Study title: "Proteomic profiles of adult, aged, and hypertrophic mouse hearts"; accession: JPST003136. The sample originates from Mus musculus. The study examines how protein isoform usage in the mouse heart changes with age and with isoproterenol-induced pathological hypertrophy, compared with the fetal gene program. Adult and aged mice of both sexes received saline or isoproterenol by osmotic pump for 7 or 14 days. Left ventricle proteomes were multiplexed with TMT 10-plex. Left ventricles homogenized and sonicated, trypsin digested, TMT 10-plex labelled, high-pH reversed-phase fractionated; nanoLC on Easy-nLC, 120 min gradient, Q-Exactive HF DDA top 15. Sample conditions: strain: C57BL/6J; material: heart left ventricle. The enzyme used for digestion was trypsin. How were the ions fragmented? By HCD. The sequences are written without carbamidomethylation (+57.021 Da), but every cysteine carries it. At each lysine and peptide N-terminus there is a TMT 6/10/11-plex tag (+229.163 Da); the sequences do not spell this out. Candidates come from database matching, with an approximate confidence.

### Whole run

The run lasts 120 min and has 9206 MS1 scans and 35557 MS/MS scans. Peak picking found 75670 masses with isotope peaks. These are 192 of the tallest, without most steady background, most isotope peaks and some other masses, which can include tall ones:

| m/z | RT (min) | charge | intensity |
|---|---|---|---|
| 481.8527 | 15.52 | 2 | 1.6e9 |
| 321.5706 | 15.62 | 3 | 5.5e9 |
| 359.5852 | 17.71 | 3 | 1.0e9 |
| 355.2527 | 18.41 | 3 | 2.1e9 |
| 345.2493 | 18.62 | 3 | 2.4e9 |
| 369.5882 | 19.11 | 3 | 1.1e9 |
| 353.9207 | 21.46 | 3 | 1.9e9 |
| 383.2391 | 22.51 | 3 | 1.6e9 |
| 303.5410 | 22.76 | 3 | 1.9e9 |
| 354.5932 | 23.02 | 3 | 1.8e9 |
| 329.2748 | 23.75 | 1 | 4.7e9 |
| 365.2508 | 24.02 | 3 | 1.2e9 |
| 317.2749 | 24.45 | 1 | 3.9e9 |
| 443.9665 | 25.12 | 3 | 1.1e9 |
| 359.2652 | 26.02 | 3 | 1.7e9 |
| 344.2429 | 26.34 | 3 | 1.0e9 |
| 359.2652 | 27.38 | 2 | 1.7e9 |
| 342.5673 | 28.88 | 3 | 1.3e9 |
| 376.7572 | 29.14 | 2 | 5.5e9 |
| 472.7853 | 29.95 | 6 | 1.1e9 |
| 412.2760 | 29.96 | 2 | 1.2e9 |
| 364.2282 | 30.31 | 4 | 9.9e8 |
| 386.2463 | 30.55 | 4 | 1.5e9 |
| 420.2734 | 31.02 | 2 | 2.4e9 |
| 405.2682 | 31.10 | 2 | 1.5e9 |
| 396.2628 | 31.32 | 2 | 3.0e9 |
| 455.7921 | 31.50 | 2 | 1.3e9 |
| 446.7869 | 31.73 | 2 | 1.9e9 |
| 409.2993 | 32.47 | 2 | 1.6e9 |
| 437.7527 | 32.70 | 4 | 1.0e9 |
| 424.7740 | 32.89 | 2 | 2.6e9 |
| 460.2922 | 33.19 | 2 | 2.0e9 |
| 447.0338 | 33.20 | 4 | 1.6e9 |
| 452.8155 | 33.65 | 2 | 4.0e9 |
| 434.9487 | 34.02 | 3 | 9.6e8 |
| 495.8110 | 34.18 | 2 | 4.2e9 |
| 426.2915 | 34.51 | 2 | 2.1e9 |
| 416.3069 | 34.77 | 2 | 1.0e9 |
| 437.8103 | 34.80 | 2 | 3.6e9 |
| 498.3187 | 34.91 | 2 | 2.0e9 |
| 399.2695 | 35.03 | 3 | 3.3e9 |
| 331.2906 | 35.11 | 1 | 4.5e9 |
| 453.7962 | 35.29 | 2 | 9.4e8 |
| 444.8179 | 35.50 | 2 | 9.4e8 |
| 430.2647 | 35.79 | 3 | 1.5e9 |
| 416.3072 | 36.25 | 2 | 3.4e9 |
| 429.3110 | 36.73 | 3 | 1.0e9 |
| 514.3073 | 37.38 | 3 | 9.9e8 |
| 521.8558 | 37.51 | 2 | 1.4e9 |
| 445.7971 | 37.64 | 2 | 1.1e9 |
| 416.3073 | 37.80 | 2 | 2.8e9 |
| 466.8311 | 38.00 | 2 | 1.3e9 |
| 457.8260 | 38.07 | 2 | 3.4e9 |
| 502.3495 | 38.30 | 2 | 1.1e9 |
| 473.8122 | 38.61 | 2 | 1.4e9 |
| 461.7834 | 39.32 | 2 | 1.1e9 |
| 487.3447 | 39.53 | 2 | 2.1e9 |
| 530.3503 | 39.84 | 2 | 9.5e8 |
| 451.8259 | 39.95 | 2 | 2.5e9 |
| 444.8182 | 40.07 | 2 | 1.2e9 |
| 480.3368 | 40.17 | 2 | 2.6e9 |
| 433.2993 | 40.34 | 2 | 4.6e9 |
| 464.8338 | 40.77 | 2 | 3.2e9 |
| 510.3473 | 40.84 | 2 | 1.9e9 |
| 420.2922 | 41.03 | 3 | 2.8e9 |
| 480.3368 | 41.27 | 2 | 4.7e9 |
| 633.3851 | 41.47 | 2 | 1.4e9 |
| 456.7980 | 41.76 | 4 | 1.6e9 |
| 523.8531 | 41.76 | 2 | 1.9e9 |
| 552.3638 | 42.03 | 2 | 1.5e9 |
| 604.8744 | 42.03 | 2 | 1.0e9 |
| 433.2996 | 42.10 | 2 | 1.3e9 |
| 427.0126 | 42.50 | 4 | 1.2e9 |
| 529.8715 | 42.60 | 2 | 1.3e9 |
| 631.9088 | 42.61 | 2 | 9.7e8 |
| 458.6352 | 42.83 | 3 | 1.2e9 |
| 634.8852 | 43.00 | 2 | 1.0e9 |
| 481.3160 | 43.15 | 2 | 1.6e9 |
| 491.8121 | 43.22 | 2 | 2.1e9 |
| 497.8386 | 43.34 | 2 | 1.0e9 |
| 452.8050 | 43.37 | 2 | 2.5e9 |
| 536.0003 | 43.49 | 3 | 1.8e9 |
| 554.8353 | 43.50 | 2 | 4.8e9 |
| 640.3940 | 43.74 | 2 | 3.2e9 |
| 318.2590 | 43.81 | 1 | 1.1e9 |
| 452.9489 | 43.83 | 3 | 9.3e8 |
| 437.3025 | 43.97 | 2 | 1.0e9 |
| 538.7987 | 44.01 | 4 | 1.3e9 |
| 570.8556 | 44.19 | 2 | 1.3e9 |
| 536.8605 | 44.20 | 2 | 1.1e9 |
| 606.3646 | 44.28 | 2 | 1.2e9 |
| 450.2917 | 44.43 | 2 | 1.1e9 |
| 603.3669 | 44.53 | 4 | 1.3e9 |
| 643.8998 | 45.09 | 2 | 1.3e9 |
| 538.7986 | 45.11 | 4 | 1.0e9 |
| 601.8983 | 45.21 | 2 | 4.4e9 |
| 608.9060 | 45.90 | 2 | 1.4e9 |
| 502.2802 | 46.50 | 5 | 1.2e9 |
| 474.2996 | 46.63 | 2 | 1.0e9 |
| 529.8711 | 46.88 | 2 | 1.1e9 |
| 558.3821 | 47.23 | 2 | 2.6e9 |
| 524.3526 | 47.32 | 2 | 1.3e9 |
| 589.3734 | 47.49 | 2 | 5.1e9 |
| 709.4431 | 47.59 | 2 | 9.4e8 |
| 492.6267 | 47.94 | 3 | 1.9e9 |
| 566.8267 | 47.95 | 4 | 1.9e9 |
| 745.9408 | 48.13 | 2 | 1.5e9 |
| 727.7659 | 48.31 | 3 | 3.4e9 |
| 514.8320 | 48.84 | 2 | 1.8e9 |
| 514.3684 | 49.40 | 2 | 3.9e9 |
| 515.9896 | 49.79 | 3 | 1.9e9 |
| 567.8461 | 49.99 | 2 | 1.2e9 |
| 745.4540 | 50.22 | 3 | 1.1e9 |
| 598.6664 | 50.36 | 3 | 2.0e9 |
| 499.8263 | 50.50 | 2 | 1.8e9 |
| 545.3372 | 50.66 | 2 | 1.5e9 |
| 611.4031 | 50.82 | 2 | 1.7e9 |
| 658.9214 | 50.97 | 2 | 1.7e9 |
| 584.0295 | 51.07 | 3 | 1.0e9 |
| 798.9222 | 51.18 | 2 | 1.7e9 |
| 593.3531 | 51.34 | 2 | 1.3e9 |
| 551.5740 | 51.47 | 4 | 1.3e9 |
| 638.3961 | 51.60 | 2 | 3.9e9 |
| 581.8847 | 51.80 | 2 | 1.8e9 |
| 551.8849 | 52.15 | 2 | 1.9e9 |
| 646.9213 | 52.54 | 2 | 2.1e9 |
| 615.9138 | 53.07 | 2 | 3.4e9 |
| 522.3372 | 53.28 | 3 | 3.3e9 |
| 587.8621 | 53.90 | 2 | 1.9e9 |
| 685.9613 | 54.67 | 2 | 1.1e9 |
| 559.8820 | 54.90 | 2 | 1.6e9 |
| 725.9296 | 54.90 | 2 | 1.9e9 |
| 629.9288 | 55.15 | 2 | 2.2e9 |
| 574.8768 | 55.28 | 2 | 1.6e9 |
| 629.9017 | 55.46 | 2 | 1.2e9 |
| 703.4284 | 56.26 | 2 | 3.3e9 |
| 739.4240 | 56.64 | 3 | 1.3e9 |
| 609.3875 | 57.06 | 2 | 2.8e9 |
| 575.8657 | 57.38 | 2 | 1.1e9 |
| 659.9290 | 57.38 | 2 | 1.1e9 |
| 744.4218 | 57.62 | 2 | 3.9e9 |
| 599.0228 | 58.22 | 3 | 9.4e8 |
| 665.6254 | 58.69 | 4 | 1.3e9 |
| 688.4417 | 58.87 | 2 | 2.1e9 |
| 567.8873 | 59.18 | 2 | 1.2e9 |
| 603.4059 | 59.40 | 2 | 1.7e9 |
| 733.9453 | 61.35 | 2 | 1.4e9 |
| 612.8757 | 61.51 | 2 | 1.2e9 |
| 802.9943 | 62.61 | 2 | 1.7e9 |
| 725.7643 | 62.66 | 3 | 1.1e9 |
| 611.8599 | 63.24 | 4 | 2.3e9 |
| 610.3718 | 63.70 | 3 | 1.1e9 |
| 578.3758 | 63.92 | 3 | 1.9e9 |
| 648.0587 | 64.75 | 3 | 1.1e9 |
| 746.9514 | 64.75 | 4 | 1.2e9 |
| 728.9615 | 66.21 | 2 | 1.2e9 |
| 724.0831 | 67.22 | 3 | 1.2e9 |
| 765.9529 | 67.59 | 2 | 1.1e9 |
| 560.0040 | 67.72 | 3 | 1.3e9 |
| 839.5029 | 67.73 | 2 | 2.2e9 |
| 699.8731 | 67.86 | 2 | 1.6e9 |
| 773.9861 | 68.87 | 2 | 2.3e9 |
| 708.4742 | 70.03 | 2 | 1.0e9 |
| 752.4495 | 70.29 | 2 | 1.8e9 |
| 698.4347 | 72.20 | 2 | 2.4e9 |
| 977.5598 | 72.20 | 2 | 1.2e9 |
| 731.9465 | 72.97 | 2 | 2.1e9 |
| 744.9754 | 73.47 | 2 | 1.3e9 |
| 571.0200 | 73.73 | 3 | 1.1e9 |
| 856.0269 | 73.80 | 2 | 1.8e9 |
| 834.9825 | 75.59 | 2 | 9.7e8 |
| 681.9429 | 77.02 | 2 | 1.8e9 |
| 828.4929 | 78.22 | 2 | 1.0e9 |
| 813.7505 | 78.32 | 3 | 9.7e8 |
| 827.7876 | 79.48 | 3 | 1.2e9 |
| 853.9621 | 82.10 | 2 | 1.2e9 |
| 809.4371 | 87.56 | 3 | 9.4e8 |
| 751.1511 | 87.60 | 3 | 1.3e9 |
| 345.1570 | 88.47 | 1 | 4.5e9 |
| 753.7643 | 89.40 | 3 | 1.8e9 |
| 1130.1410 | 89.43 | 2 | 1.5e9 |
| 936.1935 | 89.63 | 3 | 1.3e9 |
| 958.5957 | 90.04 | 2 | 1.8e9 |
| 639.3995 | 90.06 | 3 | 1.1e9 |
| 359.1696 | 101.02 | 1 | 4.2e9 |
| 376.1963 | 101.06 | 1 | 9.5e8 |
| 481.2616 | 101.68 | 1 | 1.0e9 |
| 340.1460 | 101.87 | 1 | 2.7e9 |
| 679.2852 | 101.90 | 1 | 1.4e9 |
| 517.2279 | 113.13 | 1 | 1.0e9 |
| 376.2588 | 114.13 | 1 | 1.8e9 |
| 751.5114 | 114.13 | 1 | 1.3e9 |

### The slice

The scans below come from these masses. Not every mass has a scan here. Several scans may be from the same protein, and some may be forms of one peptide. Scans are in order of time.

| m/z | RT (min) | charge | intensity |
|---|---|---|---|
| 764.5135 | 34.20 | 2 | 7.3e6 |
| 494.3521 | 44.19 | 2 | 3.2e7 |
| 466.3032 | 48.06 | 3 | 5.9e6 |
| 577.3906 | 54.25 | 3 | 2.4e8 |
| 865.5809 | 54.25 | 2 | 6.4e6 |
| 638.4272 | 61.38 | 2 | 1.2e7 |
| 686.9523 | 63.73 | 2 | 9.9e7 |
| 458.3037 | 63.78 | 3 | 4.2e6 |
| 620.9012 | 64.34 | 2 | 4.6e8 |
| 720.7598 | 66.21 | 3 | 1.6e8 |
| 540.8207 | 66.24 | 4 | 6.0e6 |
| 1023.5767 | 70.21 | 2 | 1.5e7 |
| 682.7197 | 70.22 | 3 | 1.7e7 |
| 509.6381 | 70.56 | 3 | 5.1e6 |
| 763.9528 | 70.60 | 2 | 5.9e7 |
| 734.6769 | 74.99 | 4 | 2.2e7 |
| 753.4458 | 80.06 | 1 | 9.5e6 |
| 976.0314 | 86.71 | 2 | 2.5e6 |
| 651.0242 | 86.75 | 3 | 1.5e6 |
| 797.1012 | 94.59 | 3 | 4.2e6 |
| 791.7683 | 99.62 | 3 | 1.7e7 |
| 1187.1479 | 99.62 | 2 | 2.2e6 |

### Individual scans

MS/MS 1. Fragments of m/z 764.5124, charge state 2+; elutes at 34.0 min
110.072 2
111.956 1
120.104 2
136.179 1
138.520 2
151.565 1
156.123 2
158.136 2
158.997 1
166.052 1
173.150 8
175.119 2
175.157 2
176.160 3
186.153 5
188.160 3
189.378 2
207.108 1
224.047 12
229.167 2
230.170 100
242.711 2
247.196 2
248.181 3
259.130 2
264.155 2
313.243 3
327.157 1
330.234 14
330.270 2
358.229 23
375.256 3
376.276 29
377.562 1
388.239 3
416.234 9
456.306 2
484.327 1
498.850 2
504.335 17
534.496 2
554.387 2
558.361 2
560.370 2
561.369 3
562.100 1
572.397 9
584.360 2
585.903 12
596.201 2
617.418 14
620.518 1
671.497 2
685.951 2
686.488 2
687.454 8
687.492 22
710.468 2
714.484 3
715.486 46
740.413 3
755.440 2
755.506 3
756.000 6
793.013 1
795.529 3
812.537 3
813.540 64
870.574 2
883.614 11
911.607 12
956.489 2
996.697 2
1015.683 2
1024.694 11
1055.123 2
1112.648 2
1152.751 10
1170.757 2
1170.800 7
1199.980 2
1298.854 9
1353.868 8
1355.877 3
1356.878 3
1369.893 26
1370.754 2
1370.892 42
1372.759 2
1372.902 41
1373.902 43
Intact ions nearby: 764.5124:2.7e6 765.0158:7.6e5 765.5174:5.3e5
Fragment ions:
  376.276 y1 +K
  504.335 y2 +Q
  617.418 y3 +L
  813.540 y5 +PV
  1170.800 y6 +K
  585.903 y6^2+
  358.229 b1 +Q
  715.486 b2 +K
  812.537 b3 +P
  911.607 b4 +V
  456.306 b4^2+
  1024.694 b5 +L
  1152.751 b6 +Q
  330.234 a1
  687.492 a2
  883.614 a4
  996.697 a5
  755.506 parent-18^2+
  756.000 parent-17^2+
  554.387 internal-KPV
  230.170 tag ion
Sequences that fit: {"QKPVLQK": "very high"}
Source protein: 2-oxoglutarate dehydrogenase complex component E1 (Ogdh, Q60597)

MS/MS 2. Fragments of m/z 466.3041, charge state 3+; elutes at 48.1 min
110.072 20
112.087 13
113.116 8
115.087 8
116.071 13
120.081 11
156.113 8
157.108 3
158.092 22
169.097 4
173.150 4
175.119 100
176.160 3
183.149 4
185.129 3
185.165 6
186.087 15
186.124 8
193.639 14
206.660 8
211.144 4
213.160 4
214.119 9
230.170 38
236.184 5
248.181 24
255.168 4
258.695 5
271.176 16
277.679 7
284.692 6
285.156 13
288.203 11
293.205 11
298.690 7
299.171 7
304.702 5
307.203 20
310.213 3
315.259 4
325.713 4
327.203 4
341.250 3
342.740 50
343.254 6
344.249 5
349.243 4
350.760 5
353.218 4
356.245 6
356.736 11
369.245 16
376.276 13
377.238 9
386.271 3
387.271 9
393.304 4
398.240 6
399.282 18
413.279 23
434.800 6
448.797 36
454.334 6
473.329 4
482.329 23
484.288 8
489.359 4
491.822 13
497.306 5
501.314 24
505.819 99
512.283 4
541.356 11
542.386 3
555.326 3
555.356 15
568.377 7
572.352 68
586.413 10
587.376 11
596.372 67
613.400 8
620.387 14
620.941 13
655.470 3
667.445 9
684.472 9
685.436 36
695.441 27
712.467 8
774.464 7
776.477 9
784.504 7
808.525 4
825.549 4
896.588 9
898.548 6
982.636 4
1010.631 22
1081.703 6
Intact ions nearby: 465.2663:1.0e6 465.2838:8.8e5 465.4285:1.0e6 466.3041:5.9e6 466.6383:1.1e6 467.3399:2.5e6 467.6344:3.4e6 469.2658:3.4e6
Fragment ions:
  175.119 y1 +R
  288.203 y2 +I
  387.271 y3 +V
  501.314 y4 +N
  572.352 y5 +A
  685.436 y6 +L
  784.504 y7 +V
  898.548 y8 +N
  386.271 b1 +R
  193.639 b1^2+
  613.400 b3 +LN
  307.203 b3^2+
  712.467 b4 +V
  356.736 b4^2+
  825.549 b5 +L
  413.279 b5^2+
  896.588 b6 +A
  448.797 b6^2+
  1010.631 b7 +N
  505.819 b7^2+
  555.356 b8^2+ +V
  157.108 y1-18
  158.092 y1-17
  271.176 y2-17
  484.288 y4-17
  555.326 y5-17
  482.329 b2-17
  596.372 b3-17
  298.690 b3-17^2+
  695.441 b4-17
  808.525 b5-17
  497.306 b7-17^2+
  684.472 a4
  982.636 a7
  185.129 internal-LA
  185.165 internal-VL-28
  186.087 internal-AN
  186.124 internal-NV-28
  213.160 internal-VL
  214.119 internal-NV
  285.156 internal-ANV
  299.171 internal-LAN
  327.203 internal-LNV
  398.240 internal-NVLA
  112.087 imm R-17
  230.170 tag ion
Sequences that fit: {"RLNVLANVIR": "very high"}
Source protein: 2-oxoglutarate dehydrogenase complex component E1 (Ogdh, Q60597)

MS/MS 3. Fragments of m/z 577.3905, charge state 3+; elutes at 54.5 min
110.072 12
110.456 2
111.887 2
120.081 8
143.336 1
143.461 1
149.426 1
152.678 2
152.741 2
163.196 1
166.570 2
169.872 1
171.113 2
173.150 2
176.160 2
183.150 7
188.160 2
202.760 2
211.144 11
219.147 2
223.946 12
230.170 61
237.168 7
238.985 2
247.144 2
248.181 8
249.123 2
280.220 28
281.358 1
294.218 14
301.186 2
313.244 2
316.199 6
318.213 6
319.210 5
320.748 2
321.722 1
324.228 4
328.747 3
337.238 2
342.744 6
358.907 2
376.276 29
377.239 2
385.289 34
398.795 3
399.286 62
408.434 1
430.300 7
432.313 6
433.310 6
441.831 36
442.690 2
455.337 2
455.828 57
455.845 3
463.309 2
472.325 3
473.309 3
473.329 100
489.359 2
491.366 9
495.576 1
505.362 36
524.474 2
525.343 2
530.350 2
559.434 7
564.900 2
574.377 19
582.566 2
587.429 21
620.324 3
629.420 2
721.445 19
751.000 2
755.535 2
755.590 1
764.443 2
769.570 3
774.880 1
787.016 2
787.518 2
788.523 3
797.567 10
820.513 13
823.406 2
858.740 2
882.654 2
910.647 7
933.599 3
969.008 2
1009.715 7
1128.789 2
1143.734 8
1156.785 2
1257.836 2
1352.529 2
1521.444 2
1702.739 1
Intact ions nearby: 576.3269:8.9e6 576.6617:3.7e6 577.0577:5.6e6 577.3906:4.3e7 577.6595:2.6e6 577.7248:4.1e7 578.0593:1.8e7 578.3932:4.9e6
Fragment ions:
  376.276 y1 +K
  473.329 y2 +P
  237.168 y2^2+
  574.377 y3 +T
  721.445 y4 +F
  820.513 y5 +V
  933.599 y6 +I
  1143.734 y8 +PL
  587.429 b1 +K
  294.218 b1^2+
  342.744 b2^2+ +P
  797.567 b3 +L
  399.286 b3^2+
  910.647 b4 +I
  455.828 b4^2+
  1009.715 b5 +V
  505.362 b5^2+
  1156.785 b6 +F
  1257.836 b7 +T
  629.420 b7^2+
  559.434 a1
  769.570 a3
  882.654 a4
  1128.789 a6
  183.150 internal-PL-28
  211.144 internal-PL
  219.147 internal-VF-28
  247.144 internal-VF
  249.123 internal-FT
  324.228 internal-PLI
  473.309 internal-LIVF
  120.081 imm F
  230.170 tag ion
Sequences that fit: {"KPLIVFTPK": "very high"}
Source protein: 2-oxoglutarate dehydrogenase complex component E1 (Ogdh, Q60597)

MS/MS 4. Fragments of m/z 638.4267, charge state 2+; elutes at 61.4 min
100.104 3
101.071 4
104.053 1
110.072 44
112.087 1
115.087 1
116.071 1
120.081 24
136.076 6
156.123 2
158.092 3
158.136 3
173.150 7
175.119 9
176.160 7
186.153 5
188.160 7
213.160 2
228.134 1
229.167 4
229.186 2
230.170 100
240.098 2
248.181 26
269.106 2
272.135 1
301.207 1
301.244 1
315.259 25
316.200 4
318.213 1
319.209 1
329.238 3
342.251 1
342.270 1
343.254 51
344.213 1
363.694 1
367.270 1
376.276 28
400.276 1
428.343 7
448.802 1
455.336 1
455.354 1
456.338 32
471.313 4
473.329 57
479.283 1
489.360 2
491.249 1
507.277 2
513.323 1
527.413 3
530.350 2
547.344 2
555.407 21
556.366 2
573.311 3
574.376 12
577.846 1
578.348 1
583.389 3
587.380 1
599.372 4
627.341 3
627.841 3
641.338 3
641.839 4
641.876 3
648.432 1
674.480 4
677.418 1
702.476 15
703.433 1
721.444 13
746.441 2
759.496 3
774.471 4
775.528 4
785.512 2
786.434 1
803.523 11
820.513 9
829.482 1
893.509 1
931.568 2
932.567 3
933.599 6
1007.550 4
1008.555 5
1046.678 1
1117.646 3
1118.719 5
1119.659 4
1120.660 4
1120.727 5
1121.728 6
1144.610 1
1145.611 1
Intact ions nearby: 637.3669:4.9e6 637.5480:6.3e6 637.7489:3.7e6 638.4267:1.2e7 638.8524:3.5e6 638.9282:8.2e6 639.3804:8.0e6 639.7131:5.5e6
Relative to scan 3, this peptide measures about 454.31 Da lighter. Shared peaks include that scan's y1, y2, y3, y4, y5 and y6. Shifted by that mass: that scan's b3 to 343.254 (b1 here), b4 to 456.338 (b2 here), b5 to 555.407 (b3 here), b6 to 702.476 (b4 here), b7 to 803.523 (b5 here).
Fragment ions:
  376.276 y1 +K
  473.329 y2 +P
  574.376 y3 +T
  721.444 y4 +F
  820.513 y5 +V
  933.599 y6 +I
  343.254 b1 +L
  456.338 b2 +I
  555.407 b3 +V
  702.476 b4 +F
  803.523 b5 +T
  556.366 y3-18
  703.433 y4-18
  785.512 b5-18
  315.259 a1
  428.343 a2
  527.413 a3
  674.480 a4
  775.528 a5
  213.160 internal-IV
  120.081 imm F
  230.170 tag ion
Sequences that fit: {"LIVFTPK": "very high"}
Source protein: 2-oxoglutarate dehydrogenase complex component E1 (Ogdh, Q60597)

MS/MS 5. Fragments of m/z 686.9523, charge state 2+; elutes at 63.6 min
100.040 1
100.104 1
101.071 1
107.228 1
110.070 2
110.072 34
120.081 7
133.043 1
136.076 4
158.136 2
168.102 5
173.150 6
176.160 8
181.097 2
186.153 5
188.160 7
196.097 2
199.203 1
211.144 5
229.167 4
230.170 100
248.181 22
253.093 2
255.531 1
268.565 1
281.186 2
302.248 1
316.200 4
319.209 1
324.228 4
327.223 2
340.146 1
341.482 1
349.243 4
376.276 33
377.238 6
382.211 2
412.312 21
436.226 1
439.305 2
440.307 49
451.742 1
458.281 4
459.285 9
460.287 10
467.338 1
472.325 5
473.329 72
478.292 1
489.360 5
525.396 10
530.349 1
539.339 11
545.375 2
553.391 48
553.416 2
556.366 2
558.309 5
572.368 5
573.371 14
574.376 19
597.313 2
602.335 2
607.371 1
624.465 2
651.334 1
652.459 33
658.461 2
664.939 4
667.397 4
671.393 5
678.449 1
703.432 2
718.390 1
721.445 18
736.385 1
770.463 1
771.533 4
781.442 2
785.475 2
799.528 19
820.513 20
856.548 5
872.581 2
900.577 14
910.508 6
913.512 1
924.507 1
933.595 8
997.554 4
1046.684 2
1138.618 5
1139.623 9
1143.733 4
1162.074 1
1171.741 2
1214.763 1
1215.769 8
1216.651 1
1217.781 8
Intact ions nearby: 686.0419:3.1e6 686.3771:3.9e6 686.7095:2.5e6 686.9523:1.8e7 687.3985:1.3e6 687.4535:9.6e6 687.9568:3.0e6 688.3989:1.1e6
Relative to scan 4, this peptide measures about 97.05 Da heavier. Shared peaks include that scan's y1, y2, y3, y4, y5 and y6. Shifted by that mass: scan 4's b1 to 440.307 (b2 here), b2 to 553.391 (b3 here), b3 to 652.459 (b4 here), b4 to 799.528 (b5 here), b5 to 900.577 (b6 here).
Fragment ions:
  376.276 y1 +K
  473.329 y2 +P
  574.376 y3 +T
  721.445 y4 +F
  820.513 y5 +V
  933.595 y6 +I
  1046.684 y7 +L
  327.223 b1 +P
  440.307 b2 +L
  553.391 b3 +I
  652.459 b4 +V
  799.528 b5 +F
  900.577 b6 +T
  556.366 y3-18
  703.432 y4-18
  412.312 a2
  525.396 a3
  624.465 a4
  771.533 a5
  872.581 a6
  120.081 imm F
  230.170 tag ion
Sequences that fit: {"PLIVFTPK": "very high"}
Source protein: 2-oxoglutarate dehydrogenase complex component E1 (Ogdh, Q60597)

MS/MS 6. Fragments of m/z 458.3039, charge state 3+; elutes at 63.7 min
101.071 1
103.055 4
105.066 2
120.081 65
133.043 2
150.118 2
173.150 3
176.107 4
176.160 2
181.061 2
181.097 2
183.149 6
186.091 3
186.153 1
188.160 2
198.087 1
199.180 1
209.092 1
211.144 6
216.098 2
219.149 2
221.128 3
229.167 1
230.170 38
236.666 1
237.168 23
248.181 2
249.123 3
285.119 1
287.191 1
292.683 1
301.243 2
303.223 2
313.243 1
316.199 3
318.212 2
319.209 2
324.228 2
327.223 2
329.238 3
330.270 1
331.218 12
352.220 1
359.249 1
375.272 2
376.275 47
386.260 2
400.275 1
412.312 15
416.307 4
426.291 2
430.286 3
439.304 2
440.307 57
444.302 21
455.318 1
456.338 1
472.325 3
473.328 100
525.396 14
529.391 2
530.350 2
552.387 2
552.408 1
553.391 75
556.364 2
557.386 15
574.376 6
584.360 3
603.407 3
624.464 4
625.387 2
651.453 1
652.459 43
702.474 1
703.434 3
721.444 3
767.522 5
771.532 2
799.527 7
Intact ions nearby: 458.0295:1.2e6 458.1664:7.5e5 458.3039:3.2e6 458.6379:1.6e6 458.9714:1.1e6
Same neutral mass as scan 5, in a different charge state and at about the same time. Shared peaks include scan 5's b2, b3, b4, b5, y1, y2, y3 and y4.
Fragment ions:
  376.275 y1 +K
  473.328 y2 +P
  237.168 y2^2+
  574.376 y3 +T
  721.444 y4 +F
  327.223 b1 +P
  440.307 b2 +L
  553.391 b3 +I
  652.459 b4 +V
  799.527 b5 +F
  359.249 y1-17
  455.318 y2-18
  556.364 y3-18
  703.434 y4-18
  352.220 y4-18^2+
  412.312 a2
  525.396 a3
  624.464 a4
  771.532 a5
  221.128 internal-FT-28
  249.123 internal-FT
  120.081 imm F
  230.170 tag ion
Sequences that fit: {"PLIVFTPK": "very high"}
Source protein: 2-oxoglutarate dehydrogenase complex component E1 (Ogdh, Q60597)

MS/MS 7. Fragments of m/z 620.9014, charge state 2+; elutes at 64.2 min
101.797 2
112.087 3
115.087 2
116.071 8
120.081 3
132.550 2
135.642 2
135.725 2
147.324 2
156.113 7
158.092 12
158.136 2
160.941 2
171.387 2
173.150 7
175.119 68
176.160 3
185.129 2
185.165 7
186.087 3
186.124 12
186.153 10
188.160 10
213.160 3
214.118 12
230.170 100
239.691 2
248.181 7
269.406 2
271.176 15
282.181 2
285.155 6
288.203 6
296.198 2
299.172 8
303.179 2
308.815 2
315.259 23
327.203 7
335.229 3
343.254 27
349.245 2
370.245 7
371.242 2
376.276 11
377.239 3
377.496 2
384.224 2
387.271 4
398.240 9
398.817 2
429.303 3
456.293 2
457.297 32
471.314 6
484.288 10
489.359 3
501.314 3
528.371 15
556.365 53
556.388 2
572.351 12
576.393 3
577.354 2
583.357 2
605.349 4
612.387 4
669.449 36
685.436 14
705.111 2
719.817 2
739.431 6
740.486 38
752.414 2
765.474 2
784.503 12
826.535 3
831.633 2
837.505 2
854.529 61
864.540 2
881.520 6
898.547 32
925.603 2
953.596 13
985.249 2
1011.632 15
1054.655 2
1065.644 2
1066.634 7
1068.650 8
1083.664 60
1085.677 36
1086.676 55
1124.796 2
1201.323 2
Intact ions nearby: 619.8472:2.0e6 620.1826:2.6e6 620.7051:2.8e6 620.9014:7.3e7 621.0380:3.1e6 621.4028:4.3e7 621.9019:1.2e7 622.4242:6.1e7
Compared with scan 2, the neutral mass is about 156.10 Da lighter. The peaks in common include that scan's y1, y2, y3, y4, y5, y6, y7 and y8. Shifted by that mass: scan 2's b3 to 457.297 (b2 here), b4 to 556.365 (b3 here), b5 to 669.449 (b4 here), b6 to 740.486 (b5 here), b7 to 854.529 (b6 here).
Fragment ions:
  175.119 y1 +R
  288.203 y2 +I
  387.271 y3 +V
  501.314 y4 +N
  572.351 y5 +A
  685.436 y6 +L
  784.503 y7 +V
  898.547 y8 +N
  343.254 b1 +L
  457.297 b2 +N
  556.365 b3 +V
  669.449 b4 +L
  740.486 b5 +A
  854.529 b6 +N
  953.596 b7 +V
  158.092 y1-17
  271.176 y2-17
  370.245 y3-17
  484.288 y4-17
  881.520 y8-17
  837.505 b6-17
  315.259 a1
  429.303 a2
  528.371 a3
  826.535 a6
  925.603 a7
  612.387 parent-17^2+
  185.129 internal-LA
  185.165 internal-VL-28
  186.087 internal-AN
  186.124 internal-NV-28
  213.160 internal-VL
  214.118 internal-NV
  285.155 internal-ANV
  299.172 internal-LAN
  327.203 internal-NVL
  398.240 internal-NVLA
  112.087 imm R-17
  230.170 tag ion
Sequences that fit: {"LNVLANVIR": "very high"}
Source protein: 2-oxoglutarate dehydrogenase complex component E1 (Ogdh, Q60597)

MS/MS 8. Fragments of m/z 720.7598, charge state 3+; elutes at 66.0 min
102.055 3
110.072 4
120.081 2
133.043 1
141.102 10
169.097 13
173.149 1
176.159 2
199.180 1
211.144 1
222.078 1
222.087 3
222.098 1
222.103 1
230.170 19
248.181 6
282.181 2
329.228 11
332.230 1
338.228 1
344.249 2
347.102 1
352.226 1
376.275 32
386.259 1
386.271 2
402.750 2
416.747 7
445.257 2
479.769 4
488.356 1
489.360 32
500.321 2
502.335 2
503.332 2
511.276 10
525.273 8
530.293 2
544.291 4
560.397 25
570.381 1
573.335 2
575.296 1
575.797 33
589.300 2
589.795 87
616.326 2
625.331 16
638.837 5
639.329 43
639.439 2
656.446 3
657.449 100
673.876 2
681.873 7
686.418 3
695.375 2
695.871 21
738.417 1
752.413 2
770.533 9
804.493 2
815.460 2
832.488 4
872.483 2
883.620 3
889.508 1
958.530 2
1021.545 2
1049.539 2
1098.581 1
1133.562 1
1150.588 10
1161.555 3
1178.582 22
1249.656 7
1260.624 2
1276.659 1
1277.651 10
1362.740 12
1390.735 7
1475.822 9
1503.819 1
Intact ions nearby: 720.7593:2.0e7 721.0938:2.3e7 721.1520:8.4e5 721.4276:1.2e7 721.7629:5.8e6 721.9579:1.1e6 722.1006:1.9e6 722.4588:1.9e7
Fragment ions:
  376.275 y1 +K
  489.360 y2 +L
  560.397 y3 +A
  657.449 y4 +P
  329.228 y4^2+
  770.533 y5 +I
  883.620 y6 +L
  386.271 b1 +R
  352.226 b4^2+ +FGL
  832.488 b5 +E
  416.747 b5^2+
  889.508 b6 +G
  445.257 b6^2+
  1049.539 b7 +C
  525.273 b7^2+
  1178.582 b8 +E
  589.795 b8^2+
  1277.651 b9 +V
  639.329 b9^2+
  1390.735 b10 +L
  695.871 b10^2+
  1503.819 b11 +I
  752.413 b11^2+
  639.439 y4-18
  573.335 b3-17
  686.418 b4-17
  815.460 b5-17
  872.483 b6-17
  1161.555 b8-17
  1260.624 b9-17
  804.493 a5
  1021.545 a7
  1150.588 a8
  1249.656 a9
  1362.740 a10
  1475.822 a11
  141.102 internal-PA-28
  169.097 internal-PA
  211.144 internal-IP
  282.181 internal-IPA
  347.102 internal-EGC
  102.055 imm E
  120.081 imm F
  133.043 imm C(cam)
  230.170 tag ion
Sequences that fit: {"RFGLEGCEVLIPALK": "very high"}
Source protein: 2-oxoglutarate dehydrogenase complex component E1 (Ogdh, Q60597)

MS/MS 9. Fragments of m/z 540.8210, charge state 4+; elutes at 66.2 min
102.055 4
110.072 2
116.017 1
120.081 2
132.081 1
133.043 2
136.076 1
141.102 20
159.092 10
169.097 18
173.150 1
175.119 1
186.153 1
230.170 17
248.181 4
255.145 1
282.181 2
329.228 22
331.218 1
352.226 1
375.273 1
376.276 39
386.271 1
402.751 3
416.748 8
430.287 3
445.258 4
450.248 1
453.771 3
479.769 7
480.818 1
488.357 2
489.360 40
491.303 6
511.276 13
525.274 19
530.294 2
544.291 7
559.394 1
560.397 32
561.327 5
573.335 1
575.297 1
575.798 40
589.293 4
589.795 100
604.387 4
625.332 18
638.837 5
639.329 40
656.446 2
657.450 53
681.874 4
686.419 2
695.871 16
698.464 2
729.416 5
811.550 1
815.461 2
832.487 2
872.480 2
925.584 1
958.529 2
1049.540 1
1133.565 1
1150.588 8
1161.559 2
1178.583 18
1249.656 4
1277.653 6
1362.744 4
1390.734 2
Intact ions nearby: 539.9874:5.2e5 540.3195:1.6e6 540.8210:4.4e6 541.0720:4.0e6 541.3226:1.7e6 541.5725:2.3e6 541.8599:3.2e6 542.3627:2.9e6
Same neutral mass as scan 8, in a different charge state and at about the same time. Shared peaks include that scan's b9^2+, b10, b10^2+, y1, y2, y3, y4 and y4^2+.
Fragment ions:
  376.276 y1 +K
  489.360 y2 +L
  560.397 y3 +A
  657.450 y4 +P
  329.228 y4^2+
  729.416 y11^2+
  386.271 b1 +R
  352.226 b4^2+ +FGL
  832.487 b5 +E
  416.748 b5^2+
  445.258 b6^2+ +G
  1049.540 b7 +C
  525.274 b7^2+
  1178.583 b8 +E
  589.795 b8^2+
  1277.653 b9 +V
  639.329 b9^2+
  1390.734 b10 +L
  695.871 b10^2+
  573.335 b3-17
  686.419 b4-17
  815.461 b5-17
  872.480 b6-17
  1161.559 b8-17
  1150.588 a8
  1249.656 a9
  1362.744 a10
  141.102 internal-PA-28
  169.097 internal-PA
  282.181 internal-IPA
  102.055 imm E
  120.081 imm F
  133.043 imm C(cam)
  230.170 tag ion
Sequences that fit: {"RFGLEGCEVLIPALK": "very high"}
Source protein: 2-oxoglutarate dehydrogenase complex component E1 (Ogdh, Q60597)

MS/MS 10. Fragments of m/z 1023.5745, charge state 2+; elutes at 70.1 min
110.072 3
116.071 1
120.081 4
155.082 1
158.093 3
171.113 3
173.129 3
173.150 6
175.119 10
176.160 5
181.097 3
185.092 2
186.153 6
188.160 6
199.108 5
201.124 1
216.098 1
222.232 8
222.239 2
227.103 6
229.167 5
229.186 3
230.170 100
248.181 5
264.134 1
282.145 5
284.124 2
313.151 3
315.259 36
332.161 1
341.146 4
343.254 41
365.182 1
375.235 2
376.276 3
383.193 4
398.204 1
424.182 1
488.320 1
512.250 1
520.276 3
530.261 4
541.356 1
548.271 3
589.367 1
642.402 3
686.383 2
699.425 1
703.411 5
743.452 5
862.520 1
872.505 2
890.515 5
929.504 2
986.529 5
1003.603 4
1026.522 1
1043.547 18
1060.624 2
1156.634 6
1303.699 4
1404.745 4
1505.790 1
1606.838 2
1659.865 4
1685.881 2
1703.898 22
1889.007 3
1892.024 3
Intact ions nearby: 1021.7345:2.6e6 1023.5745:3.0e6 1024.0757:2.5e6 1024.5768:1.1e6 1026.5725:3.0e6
Fragment ions:
  175.119 y1 +R
  375.235 y3 +SL
  488.320 y4 +L
  589.367 y5 +T
  703.411 y6 +N
  929.504 y8 +PE
  986.529 y9 +G
  1043.547 y10 +G
  1156.634 y11 +I
  1303.699 y12 +F
  1404.745 y13 +T
  1505.790 y14 +T
  1606.838 y15 +T
  1703.898 y16 +P
  343.254 b1 +L
  541.356 b3 +PT
  642.402 b4 +T
  743.452 b5 +T
  890.515 b6 +F
  1003.603 b7 +I
  1060.624 b8 +G
  158.093 y1-17
  686.383 y6-17
  1026.522 y10-17
  1685.881 y16-18
  872.505 b6-18
  315.259 a1
  862.520 a6
  155.082 internal-GP
  171.113 internal-IG
  173.129 internal-LS-28
  181.097 internal-PT-18
  199.108 internal-PT
  201.124 internal-LS
  216.098 internal-NT
  227.103 internal-PE
  284.124 internal-GPE
  341.146 internal-PEN
  548.271 internal-PTTTF
  120.081 imm F
  230.170 tag ion
Sequences that fit: {"LPTTTFIGGPENTLSLR": "very high"}
Source protein: a variant or close relative of 2-oxoglutarate dehydrogenase complex component E1 (Ogdh, Q60597)

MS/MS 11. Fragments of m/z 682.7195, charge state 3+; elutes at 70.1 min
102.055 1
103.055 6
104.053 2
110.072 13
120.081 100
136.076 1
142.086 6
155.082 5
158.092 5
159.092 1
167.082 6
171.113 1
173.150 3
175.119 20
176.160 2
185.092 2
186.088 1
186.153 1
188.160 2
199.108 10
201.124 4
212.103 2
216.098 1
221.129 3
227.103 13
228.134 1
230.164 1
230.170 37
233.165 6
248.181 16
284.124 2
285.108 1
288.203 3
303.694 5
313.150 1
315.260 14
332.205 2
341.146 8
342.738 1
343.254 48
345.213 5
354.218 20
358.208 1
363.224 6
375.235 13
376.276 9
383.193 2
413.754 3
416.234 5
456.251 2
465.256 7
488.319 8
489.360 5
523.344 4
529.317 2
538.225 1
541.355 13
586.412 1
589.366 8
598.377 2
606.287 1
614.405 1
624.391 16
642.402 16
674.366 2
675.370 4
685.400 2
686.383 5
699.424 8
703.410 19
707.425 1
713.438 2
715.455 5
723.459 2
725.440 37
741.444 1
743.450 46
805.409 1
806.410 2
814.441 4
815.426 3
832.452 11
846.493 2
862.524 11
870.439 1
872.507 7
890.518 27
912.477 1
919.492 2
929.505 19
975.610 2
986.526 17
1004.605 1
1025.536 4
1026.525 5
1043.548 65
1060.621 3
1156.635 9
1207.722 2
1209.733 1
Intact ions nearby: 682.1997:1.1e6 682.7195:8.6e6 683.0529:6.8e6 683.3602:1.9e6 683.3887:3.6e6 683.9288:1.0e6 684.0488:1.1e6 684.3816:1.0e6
The same neutral mass as scan 10, in a different charge state and at about the same time. Shared peaks include scan 10's y3, y4, y5, y6, y8, y9, y10 and y11.
Fragment ions:
  175.119 y1 +R
  288.203 y2 +L
  375.235 y3 +S
  488.319 y4 +L
  589.366 y5 +T
  703.410 y6 +N
  832.452 y7 +E
  929.505 y8 +P
  465.256 y8^2+
  986.526 y9 +G
  1043.548 y10 +G
  1156.635 y11 +I
  343.254 b1 +L
  541.355 b3 +PT
  642.402 b4 +T
  743.450 b5 +T
  890.518 b6 +F
  1060.621 b8 +IG
  158.092 y1-17
  358.208 y3-17
  685.400 y6-18
  686.383 y6-17
  814.441 y7-18
  815.426 y7-17
  912.477 y8-17
  456.251 y8-18^2+
  1025.536 y10-18
  1026.525 y10-17
  523.344 b3-18
  624.391 b4-18
  725.440 b5-18
  872.507 b6-18
  315.260 a1
  614.405 a4
  715.455 a5
  862.524 a6
  155.082 internal-GP
  171.113 internal-IG
  199.108 internal-PT
  201.124 internal-LS
  212.103 internal-GGP
  216.098 internal-NT
  227.103 internal-PE
  228.134 internal-IGG
  284.124 internal-GPE
  341.146 internal-PEN
  102.055 imm E
  120.081 imm F
  230.170 tag ion
Sequences that fit: {"LPTTTFIGGPENTLSLR": "very high"}
Source protein: a variant or close relative of 2-oxoglutarate dehydrogenase complex component E1 (Ogdh, Q60597)

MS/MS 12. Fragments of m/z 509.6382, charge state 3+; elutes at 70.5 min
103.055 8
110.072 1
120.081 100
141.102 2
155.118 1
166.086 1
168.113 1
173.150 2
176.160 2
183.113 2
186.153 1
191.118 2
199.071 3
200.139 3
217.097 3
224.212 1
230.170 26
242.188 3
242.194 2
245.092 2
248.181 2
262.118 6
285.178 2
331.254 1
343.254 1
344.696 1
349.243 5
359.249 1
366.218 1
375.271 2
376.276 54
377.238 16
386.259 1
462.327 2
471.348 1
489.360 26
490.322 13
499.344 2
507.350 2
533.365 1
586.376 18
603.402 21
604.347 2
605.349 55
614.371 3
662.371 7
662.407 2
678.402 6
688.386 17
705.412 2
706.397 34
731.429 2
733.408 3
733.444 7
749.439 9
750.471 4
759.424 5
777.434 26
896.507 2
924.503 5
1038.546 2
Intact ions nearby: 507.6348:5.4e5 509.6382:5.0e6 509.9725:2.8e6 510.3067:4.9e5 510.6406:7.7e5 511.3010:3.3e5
Fragment ions:
  376.276 y1 +K
  489.360 y2 +L
  603.402 y3 +N
  750.471 y4 +F
  377.238 b1 +F
  490.322 b2 +L
  605.349 b3 +D
  706.397 b4 +T
  777.434 b5 +A
  924.503 b6 +F
  1038.546 b7 +N
  359.249 y1-17
  471.348 y2-18
  586.376 y3-17
  733.444 y4-17
  688.386 b4-18
  759.424 b5-18
  349.243 a1
  462.327 a2
  678.402 a4
  749.439 a5
  896.507 a6
  262.118 internal-FN
  120.081 imm F
  230.170 tag ion
Sequences that fit: {"FLDTAFNLK": "very high"}
Source protein: a variant or close relative of 2-oxoglutarate dehydrogenase complex component E1 (Ogdh, Q60597)

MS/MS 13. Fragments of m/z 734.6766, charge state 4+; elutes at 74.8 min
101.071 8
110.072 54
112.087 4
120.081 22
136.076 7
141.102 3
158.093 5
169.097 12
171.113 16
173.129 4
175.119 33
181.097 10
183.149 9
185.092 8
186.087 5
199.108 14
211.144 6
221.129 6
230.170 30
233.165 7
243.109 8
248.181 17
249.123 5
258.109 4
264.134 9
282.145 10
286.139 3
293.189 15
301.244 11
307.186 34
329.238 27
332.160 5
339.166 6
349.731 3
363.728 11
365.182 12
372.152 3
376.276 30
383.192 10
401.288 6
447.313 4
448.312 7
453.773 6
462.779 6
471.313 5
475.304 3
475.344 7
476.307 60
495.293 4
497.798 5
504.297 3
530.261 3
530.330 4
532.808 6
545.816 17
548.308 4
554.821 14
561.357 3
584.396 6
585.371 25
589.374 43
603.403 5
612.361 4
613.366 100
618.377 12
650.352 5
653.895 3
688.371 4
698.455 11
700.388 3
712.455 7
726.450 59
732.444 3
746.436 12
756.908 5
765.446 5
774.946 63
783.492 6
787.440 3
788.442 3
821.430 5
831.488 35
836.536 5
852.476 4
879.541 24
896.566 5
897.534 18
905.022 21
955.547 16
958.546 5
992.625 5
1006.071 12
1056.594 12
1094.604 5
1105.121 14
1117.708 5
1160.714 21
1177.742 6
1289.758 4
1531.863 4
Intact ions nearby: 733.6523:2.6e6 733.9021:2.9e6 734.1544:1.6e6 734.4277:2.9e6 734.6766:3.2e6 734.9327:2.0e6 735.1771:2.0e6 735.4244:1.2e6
Fragment ions:
  175.119 y1 +R
  401.288 y3 +II
  530.330 y4 +E
  896.566 y7 +PLR
  1177.742 y10 +PAL
  589.374 y10^2+
  653.895 y11^2+ +E
  746.436 y13^2+ +GQ
  774.946 y14^2+ +G
  831.488 y15^2+ +I
  905.022 y16^2+ +F
  955.547 y17^2+ +T
  1006.071 y18^2+ +T
  1056.594 y19^2+ +T
  1105.121 y20^2+ +P
  329.238 b1 +V
  476.307 b2 +F
  613.366 b3 +H
  307.186 b3^2+
  726.450 b4 +L
  363.728 b4^2+
  462.779 b6^2+ +PT
  158.093 y1-17
  879.541 y7-17
  992.625 y8-17
  1160.714 y10-17
  1289.758 y11-17
  1531.863 y14-17
  453.773 b6-18^2+
  504.297 b7-18^2+
  554.821 b8-18^2+
  301.244 a1
  448.312 a2
  585.371 a3
  698.455 a4
  141.102 internal-PA-28
  169.097 internal-PA
  171.113 internal-IG
  181.097 internal-PT-18
  183.149 internal-LP-28
  186.087 internal-GQ
  199.108 internal-PT
  211.144 internal-LP
  221.129 internal-TF-28
  243.109 internal-GGQ
  249.123 internal-TF
  258.109 internal-QE
  372.152 internal-GGQE
  101.071 imm Q
  110.072 imm H
  112.087 imm R-17
  120.081 imm F
  230.170 tag ion
Sequences that fit: {"VFHLPTTTFIGGQEPALPLREIIR at M+1": "very high"}
Source protein: 2-oxoglutarate dehydrogenase complex component E1 (Ogdh, Q60597)

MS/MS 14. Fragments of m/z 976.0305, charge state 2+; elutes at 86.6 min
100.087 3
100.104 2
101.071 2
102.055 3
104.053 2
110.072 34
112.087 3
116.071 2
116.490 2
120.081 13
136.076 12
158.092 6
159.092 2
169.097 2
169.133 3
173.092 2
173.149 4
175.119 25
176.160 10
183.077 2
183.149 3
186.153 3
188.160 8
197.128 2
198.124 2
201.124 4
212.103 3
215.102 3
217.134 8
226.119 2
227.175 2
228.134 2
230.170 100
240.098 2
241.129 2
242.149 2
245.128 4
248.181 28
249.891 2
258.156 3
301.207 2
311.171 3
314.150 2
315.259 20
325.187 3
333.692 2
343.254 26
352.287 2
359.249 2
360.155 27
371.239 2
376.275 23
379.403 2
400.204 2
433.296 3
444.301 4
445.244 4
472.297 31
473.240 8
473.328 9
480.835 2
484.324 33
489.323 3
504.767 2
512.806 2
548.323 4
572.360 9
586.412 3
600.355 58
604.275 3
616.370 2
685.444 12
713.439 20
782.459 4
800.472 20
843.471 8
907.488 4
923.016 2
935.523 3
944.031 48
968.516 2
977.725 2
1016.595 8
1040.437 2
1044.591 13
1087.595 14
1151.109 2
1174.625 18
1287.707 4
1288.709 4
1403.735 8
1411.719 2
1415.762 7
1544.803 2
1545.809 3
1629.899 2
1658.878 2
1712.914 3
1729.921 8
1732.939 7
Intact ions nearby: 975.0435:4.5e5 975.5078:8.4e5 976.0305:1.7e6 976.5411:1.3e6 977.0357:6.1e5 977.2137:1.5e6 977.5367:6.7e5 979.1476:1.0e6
Fragment ions:
  175.119 y1 +R
  548.323 y4 +LIM(+15.99)
  343.254 b1 +L
  472.297 b2 +E
  600.355 b3 +Q
  713.439 b4 +I
  800.472 b5 +S
  1044.591 b7 +PF
  1288.709 b9 +PF
  1403.735 b10 +D
  1629.899 b12 +LI
  158.092 y1-17
  258.156 y2-64
  371.239 y3-64
  484.324 y4-64
  843.471 y7-64
  1087.595 y9-64
  1174.625 y10-64
  1287.707 y11-64
  1415.762 y12-64
  1544.803 y13-64
  782.459 b5-18
  315.259 a1
  444.301 a2
  572.360 a3
  685.444 a4
  1016.595 a7
  944.031 parent-64^2+
  360.155 internal-PFD
  445.244 internal-ISPF
  473.240 internal-PFDL
  604.275 internal-PFPFD
  101.071 imm Q
  102.055 imm E
  104.053 imm M
  112.087 imm R-17
  120.081 imm F
  230.170 tag ion
  1545.809 y13-64 13C
Sequences that fit: {"LEQISPFPFDLIM(+15.99)R": "very high"}
Source protein: a variant or close relative of 2-oxoglutarate dehydrogenase complex component E1 (Ogdh, Q60597)

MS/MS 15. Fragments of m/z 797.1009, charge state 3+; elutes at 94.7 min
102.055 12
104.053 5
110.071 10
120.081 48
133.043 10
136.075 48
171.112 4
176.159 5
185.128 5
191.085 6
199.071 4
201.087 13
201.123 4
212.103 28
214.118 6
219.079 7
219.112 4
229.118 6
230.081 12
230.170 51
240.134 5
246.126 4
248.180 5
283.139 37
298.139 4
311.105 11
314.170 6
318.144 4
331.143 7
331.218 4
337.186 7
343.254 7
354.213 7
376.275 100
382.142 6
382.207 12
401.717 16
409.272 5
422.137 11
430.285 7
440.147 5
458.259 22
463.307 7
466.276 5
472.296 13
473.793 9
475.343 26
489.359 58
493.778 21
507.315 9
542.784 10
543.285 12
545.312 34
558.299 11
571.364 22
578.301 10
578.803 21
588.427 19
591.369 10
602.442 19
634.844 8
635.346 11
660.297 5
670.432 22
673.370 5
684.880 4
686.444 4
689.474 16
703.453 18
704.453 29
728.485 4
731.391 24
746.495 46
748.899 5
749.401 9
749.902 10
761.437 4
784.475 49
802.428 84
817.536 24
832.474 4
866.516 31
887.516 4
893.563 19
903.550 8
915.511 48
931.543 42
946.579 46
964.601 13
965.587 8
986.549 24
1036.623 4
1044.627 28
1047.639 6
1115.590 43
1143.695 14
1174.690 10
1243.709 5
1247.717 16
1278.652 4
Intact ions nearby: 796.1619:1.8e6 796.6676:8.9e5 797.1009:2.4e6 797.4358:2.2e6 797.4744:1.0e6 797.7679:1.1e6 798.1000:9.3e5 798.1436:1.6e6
Fragment ions:
  376.275 y1 +K
  489.359 y2 +L
  602.442 y3 +L
  689.474 y4 +S
  746.495 y5 +G
  893.563 y6 +F
  964.601 y7 +A
  331.218 b1 +T
  430.285 b2 +V
  545.312 b3 +D
  731.391 b4 +W
  802.428 b5 +A
  915.511 b6 +L
  986.549 b7 +A
  1115.590 b8 +E
  1278.652 b9 +Y
  728.485 y5-18
  1047.639 y8-64
  887.516 a6
  185.128 internal-AL
  191.085 internal-M(+15.99)A-28
  201.087 internal-AE
  201.123 internal-SL
  219.079 internal-M(+15.99)A
  219.112 internal-AF
  311.105 internal-YM(+15.99)
  314.170 internal-LAE
  382.142 internal-YM(+15.99)A
  422.137 internal-EYM(+15.99)-18
  440.147 internal-EYM(+15.99)
  102.055 imm E
  104.053 imm M
  120.081 imm F
  136.075 imm Y
  230.170 tag ion
Sequences that fit: {"TVDWALAEYM(+15.99)AFGSLLK": "very high"}
Source protein: 2-oxoglutarate dehydrogenase complex component E1 (Ogdh, Q60597)

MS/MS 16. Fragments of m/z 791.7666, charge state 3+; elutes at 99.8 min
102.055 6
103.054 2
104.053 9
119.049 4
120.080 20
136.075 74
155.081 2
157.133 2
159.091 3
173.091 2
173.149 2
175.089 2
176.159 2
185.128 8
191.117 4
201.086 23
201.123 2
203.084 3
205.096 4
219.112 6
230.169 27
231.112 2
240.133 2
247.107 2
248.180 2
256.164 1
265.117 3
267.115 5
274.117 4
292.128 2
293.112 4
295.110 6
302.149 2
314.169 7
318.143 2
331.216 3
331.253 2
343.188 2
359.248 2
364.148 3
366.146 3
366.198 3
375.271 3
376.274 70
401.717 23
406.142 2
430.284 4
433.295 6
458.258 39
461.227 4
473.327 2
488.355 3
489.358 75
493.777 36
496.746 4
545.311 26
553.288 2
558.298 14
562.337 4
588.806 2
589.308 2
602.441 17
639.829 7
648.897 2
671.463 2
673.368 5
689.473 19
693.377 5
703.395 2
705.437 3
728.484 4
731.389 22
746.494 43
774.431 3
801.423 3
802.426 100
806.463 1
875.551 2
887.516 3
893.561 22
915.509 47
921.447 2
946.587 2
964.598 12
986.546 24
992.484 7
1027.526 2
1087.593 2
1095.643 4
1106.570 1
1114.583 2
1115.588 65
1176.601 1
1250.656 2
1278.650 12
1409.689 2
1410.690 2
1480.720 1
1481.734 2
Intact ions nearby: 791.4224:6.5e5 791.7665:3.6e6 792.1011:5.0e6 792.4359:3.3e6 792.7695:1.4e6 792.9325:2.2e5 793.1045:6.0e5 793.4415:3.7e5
Against scan 15, the neutral mass is about 16.00 Da lighter. Shared peaks include that scan's b9, y1, y2, y3, y4, y5, y6 and y7.
Fragment ions:
  376.274 y1 +K
  489.358 y2 +L
  602.441 y3 +L
  689.473 y4 +S
  746.494 y5 +G
  893.561 y6 +F
  964.598 y7 +A
  1095.643 y8 +M
  331.216 b1 +T
  430.284 b2 +V
  545.311 b3 +D
  731.389 b4 +W
  802.426 b5 +A
  915.509 b6 +L
  986.546 b7 +A
  1115.588 b8 +E
  1278.650 b9 +Y
  1409.689 b10 +M
  1480.720 b11 +A
  359.248 y1-17
  671.463 y4-18
  728.484 y5-18
  875.551 y6-18
  946.587 y7-18
  703.395 a4
  774.431 a5
  887.516 a6
  1087.593 a8
  1250.656 a9
  157.133 internal-AL-28
  173.091 internal-AE-28
  175.089 internal-MA-28
  185.128 internal-AL
  191.117 internal-AF-28
  201.086 internal-AE
  201.123 internal-SL
  203.084 internal-MA
  205.096 internal-FG
  219.112 internal-AF
  256.164 internal-ALA
  265.117 internal-EY-28
  267.115 internal-YM-28
  274.117 internal-FGS-18
  292.128 internal-FGS
  293.112 internal-EY
  295.110 internal-YM
  314.169 internal-LAE
  364.148 internal-AEY
  366.146 internal-YMA
  102.055 imm E
  104.053 imm M
  120.080 imm F
  136.075 imm Y
  159.091 imm W
  230.169 tag ion
  1410.690 b10 13C
  1481.734 b11 13C
Sequences that fit: {"TVDWALAEYMAFGSLLK": "very high"}
Source protein: 2-oxoglutarate dehydrogenase complex component E1 (Ogdh, Q60597)

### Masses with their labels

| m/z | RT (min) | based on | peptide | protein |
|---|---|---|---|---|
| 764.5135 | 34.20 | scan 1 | QKPVLQK | Ogdh |
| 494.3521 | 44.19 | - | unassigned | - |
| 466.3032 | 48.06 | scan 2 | RLNVLANVIR | Ogdh |
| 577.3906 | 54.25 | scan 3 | KPLIVFTPK | Ogdh |
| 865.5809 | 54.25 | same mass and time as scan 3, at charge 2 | KPLIVFTPK | Ogdh |
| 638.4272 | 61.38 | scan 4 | LIVFTPK | Ogdh |
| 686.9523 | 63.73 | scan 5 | PLIVFTPK | Ogdh |
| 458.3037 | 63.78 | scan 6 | PLIVFTPK | Ogdh |
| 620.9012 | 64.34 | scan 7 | LNVLANVIR | Ogdh |
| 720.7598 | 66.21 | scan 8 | RFGLEGCEVLIPALK | Ogdh |
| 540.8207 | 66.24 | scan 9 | RFGLEGCEVLIPALK | Ogdh |
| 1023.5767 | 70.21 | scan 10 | LPTTTFIGGPENTLSLR | a variant or close relative of Ogdh |
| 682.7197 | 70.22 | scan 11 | LPTTTFIGGPENTLSLR | a variant or close relative of Ogdh |
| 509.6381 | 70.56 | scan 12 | FLDTAFNLK | a variant or close relative of Ogdh |
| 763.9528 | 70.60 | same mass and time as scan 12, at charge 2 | FLDTAFNLK | a variant or close relative of Ogdh |
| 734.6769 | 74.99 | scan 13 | VFHLPTTTFIGGQEPALPLREIIR at M+1 | Ogdh |
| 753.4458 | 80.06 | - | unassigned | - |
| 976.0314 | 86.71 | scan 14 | LEQISPFPFDLIM(+15.99)R | a variant or close relative of Ogdh |
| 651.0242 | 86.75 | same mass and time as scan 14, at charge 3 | LEQISPFPFDLIM(+15.99)R | a variant or close relative of Ogdh |
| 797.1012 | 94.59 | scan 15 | TVDWALAEYM(+15.99)AFGSLLK | Ogdh |
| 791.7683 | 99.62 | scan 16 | TVDWALAEYMAFGSLLK | Ogdh |
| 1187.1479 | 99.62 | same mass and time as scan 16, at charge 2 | TVDWALAEYMAFGSLLK | Ogdh |

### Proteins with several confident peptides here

- Scans 1, 2, 3, 4, 5, 6, 7, 8, 9, 10, 11, 12, 13, 14, 15 and 16: 12 peptides of 2-oxoglutarate dehydrogenase complex component E1 (Ogdh, Q60597) or of its close relatives.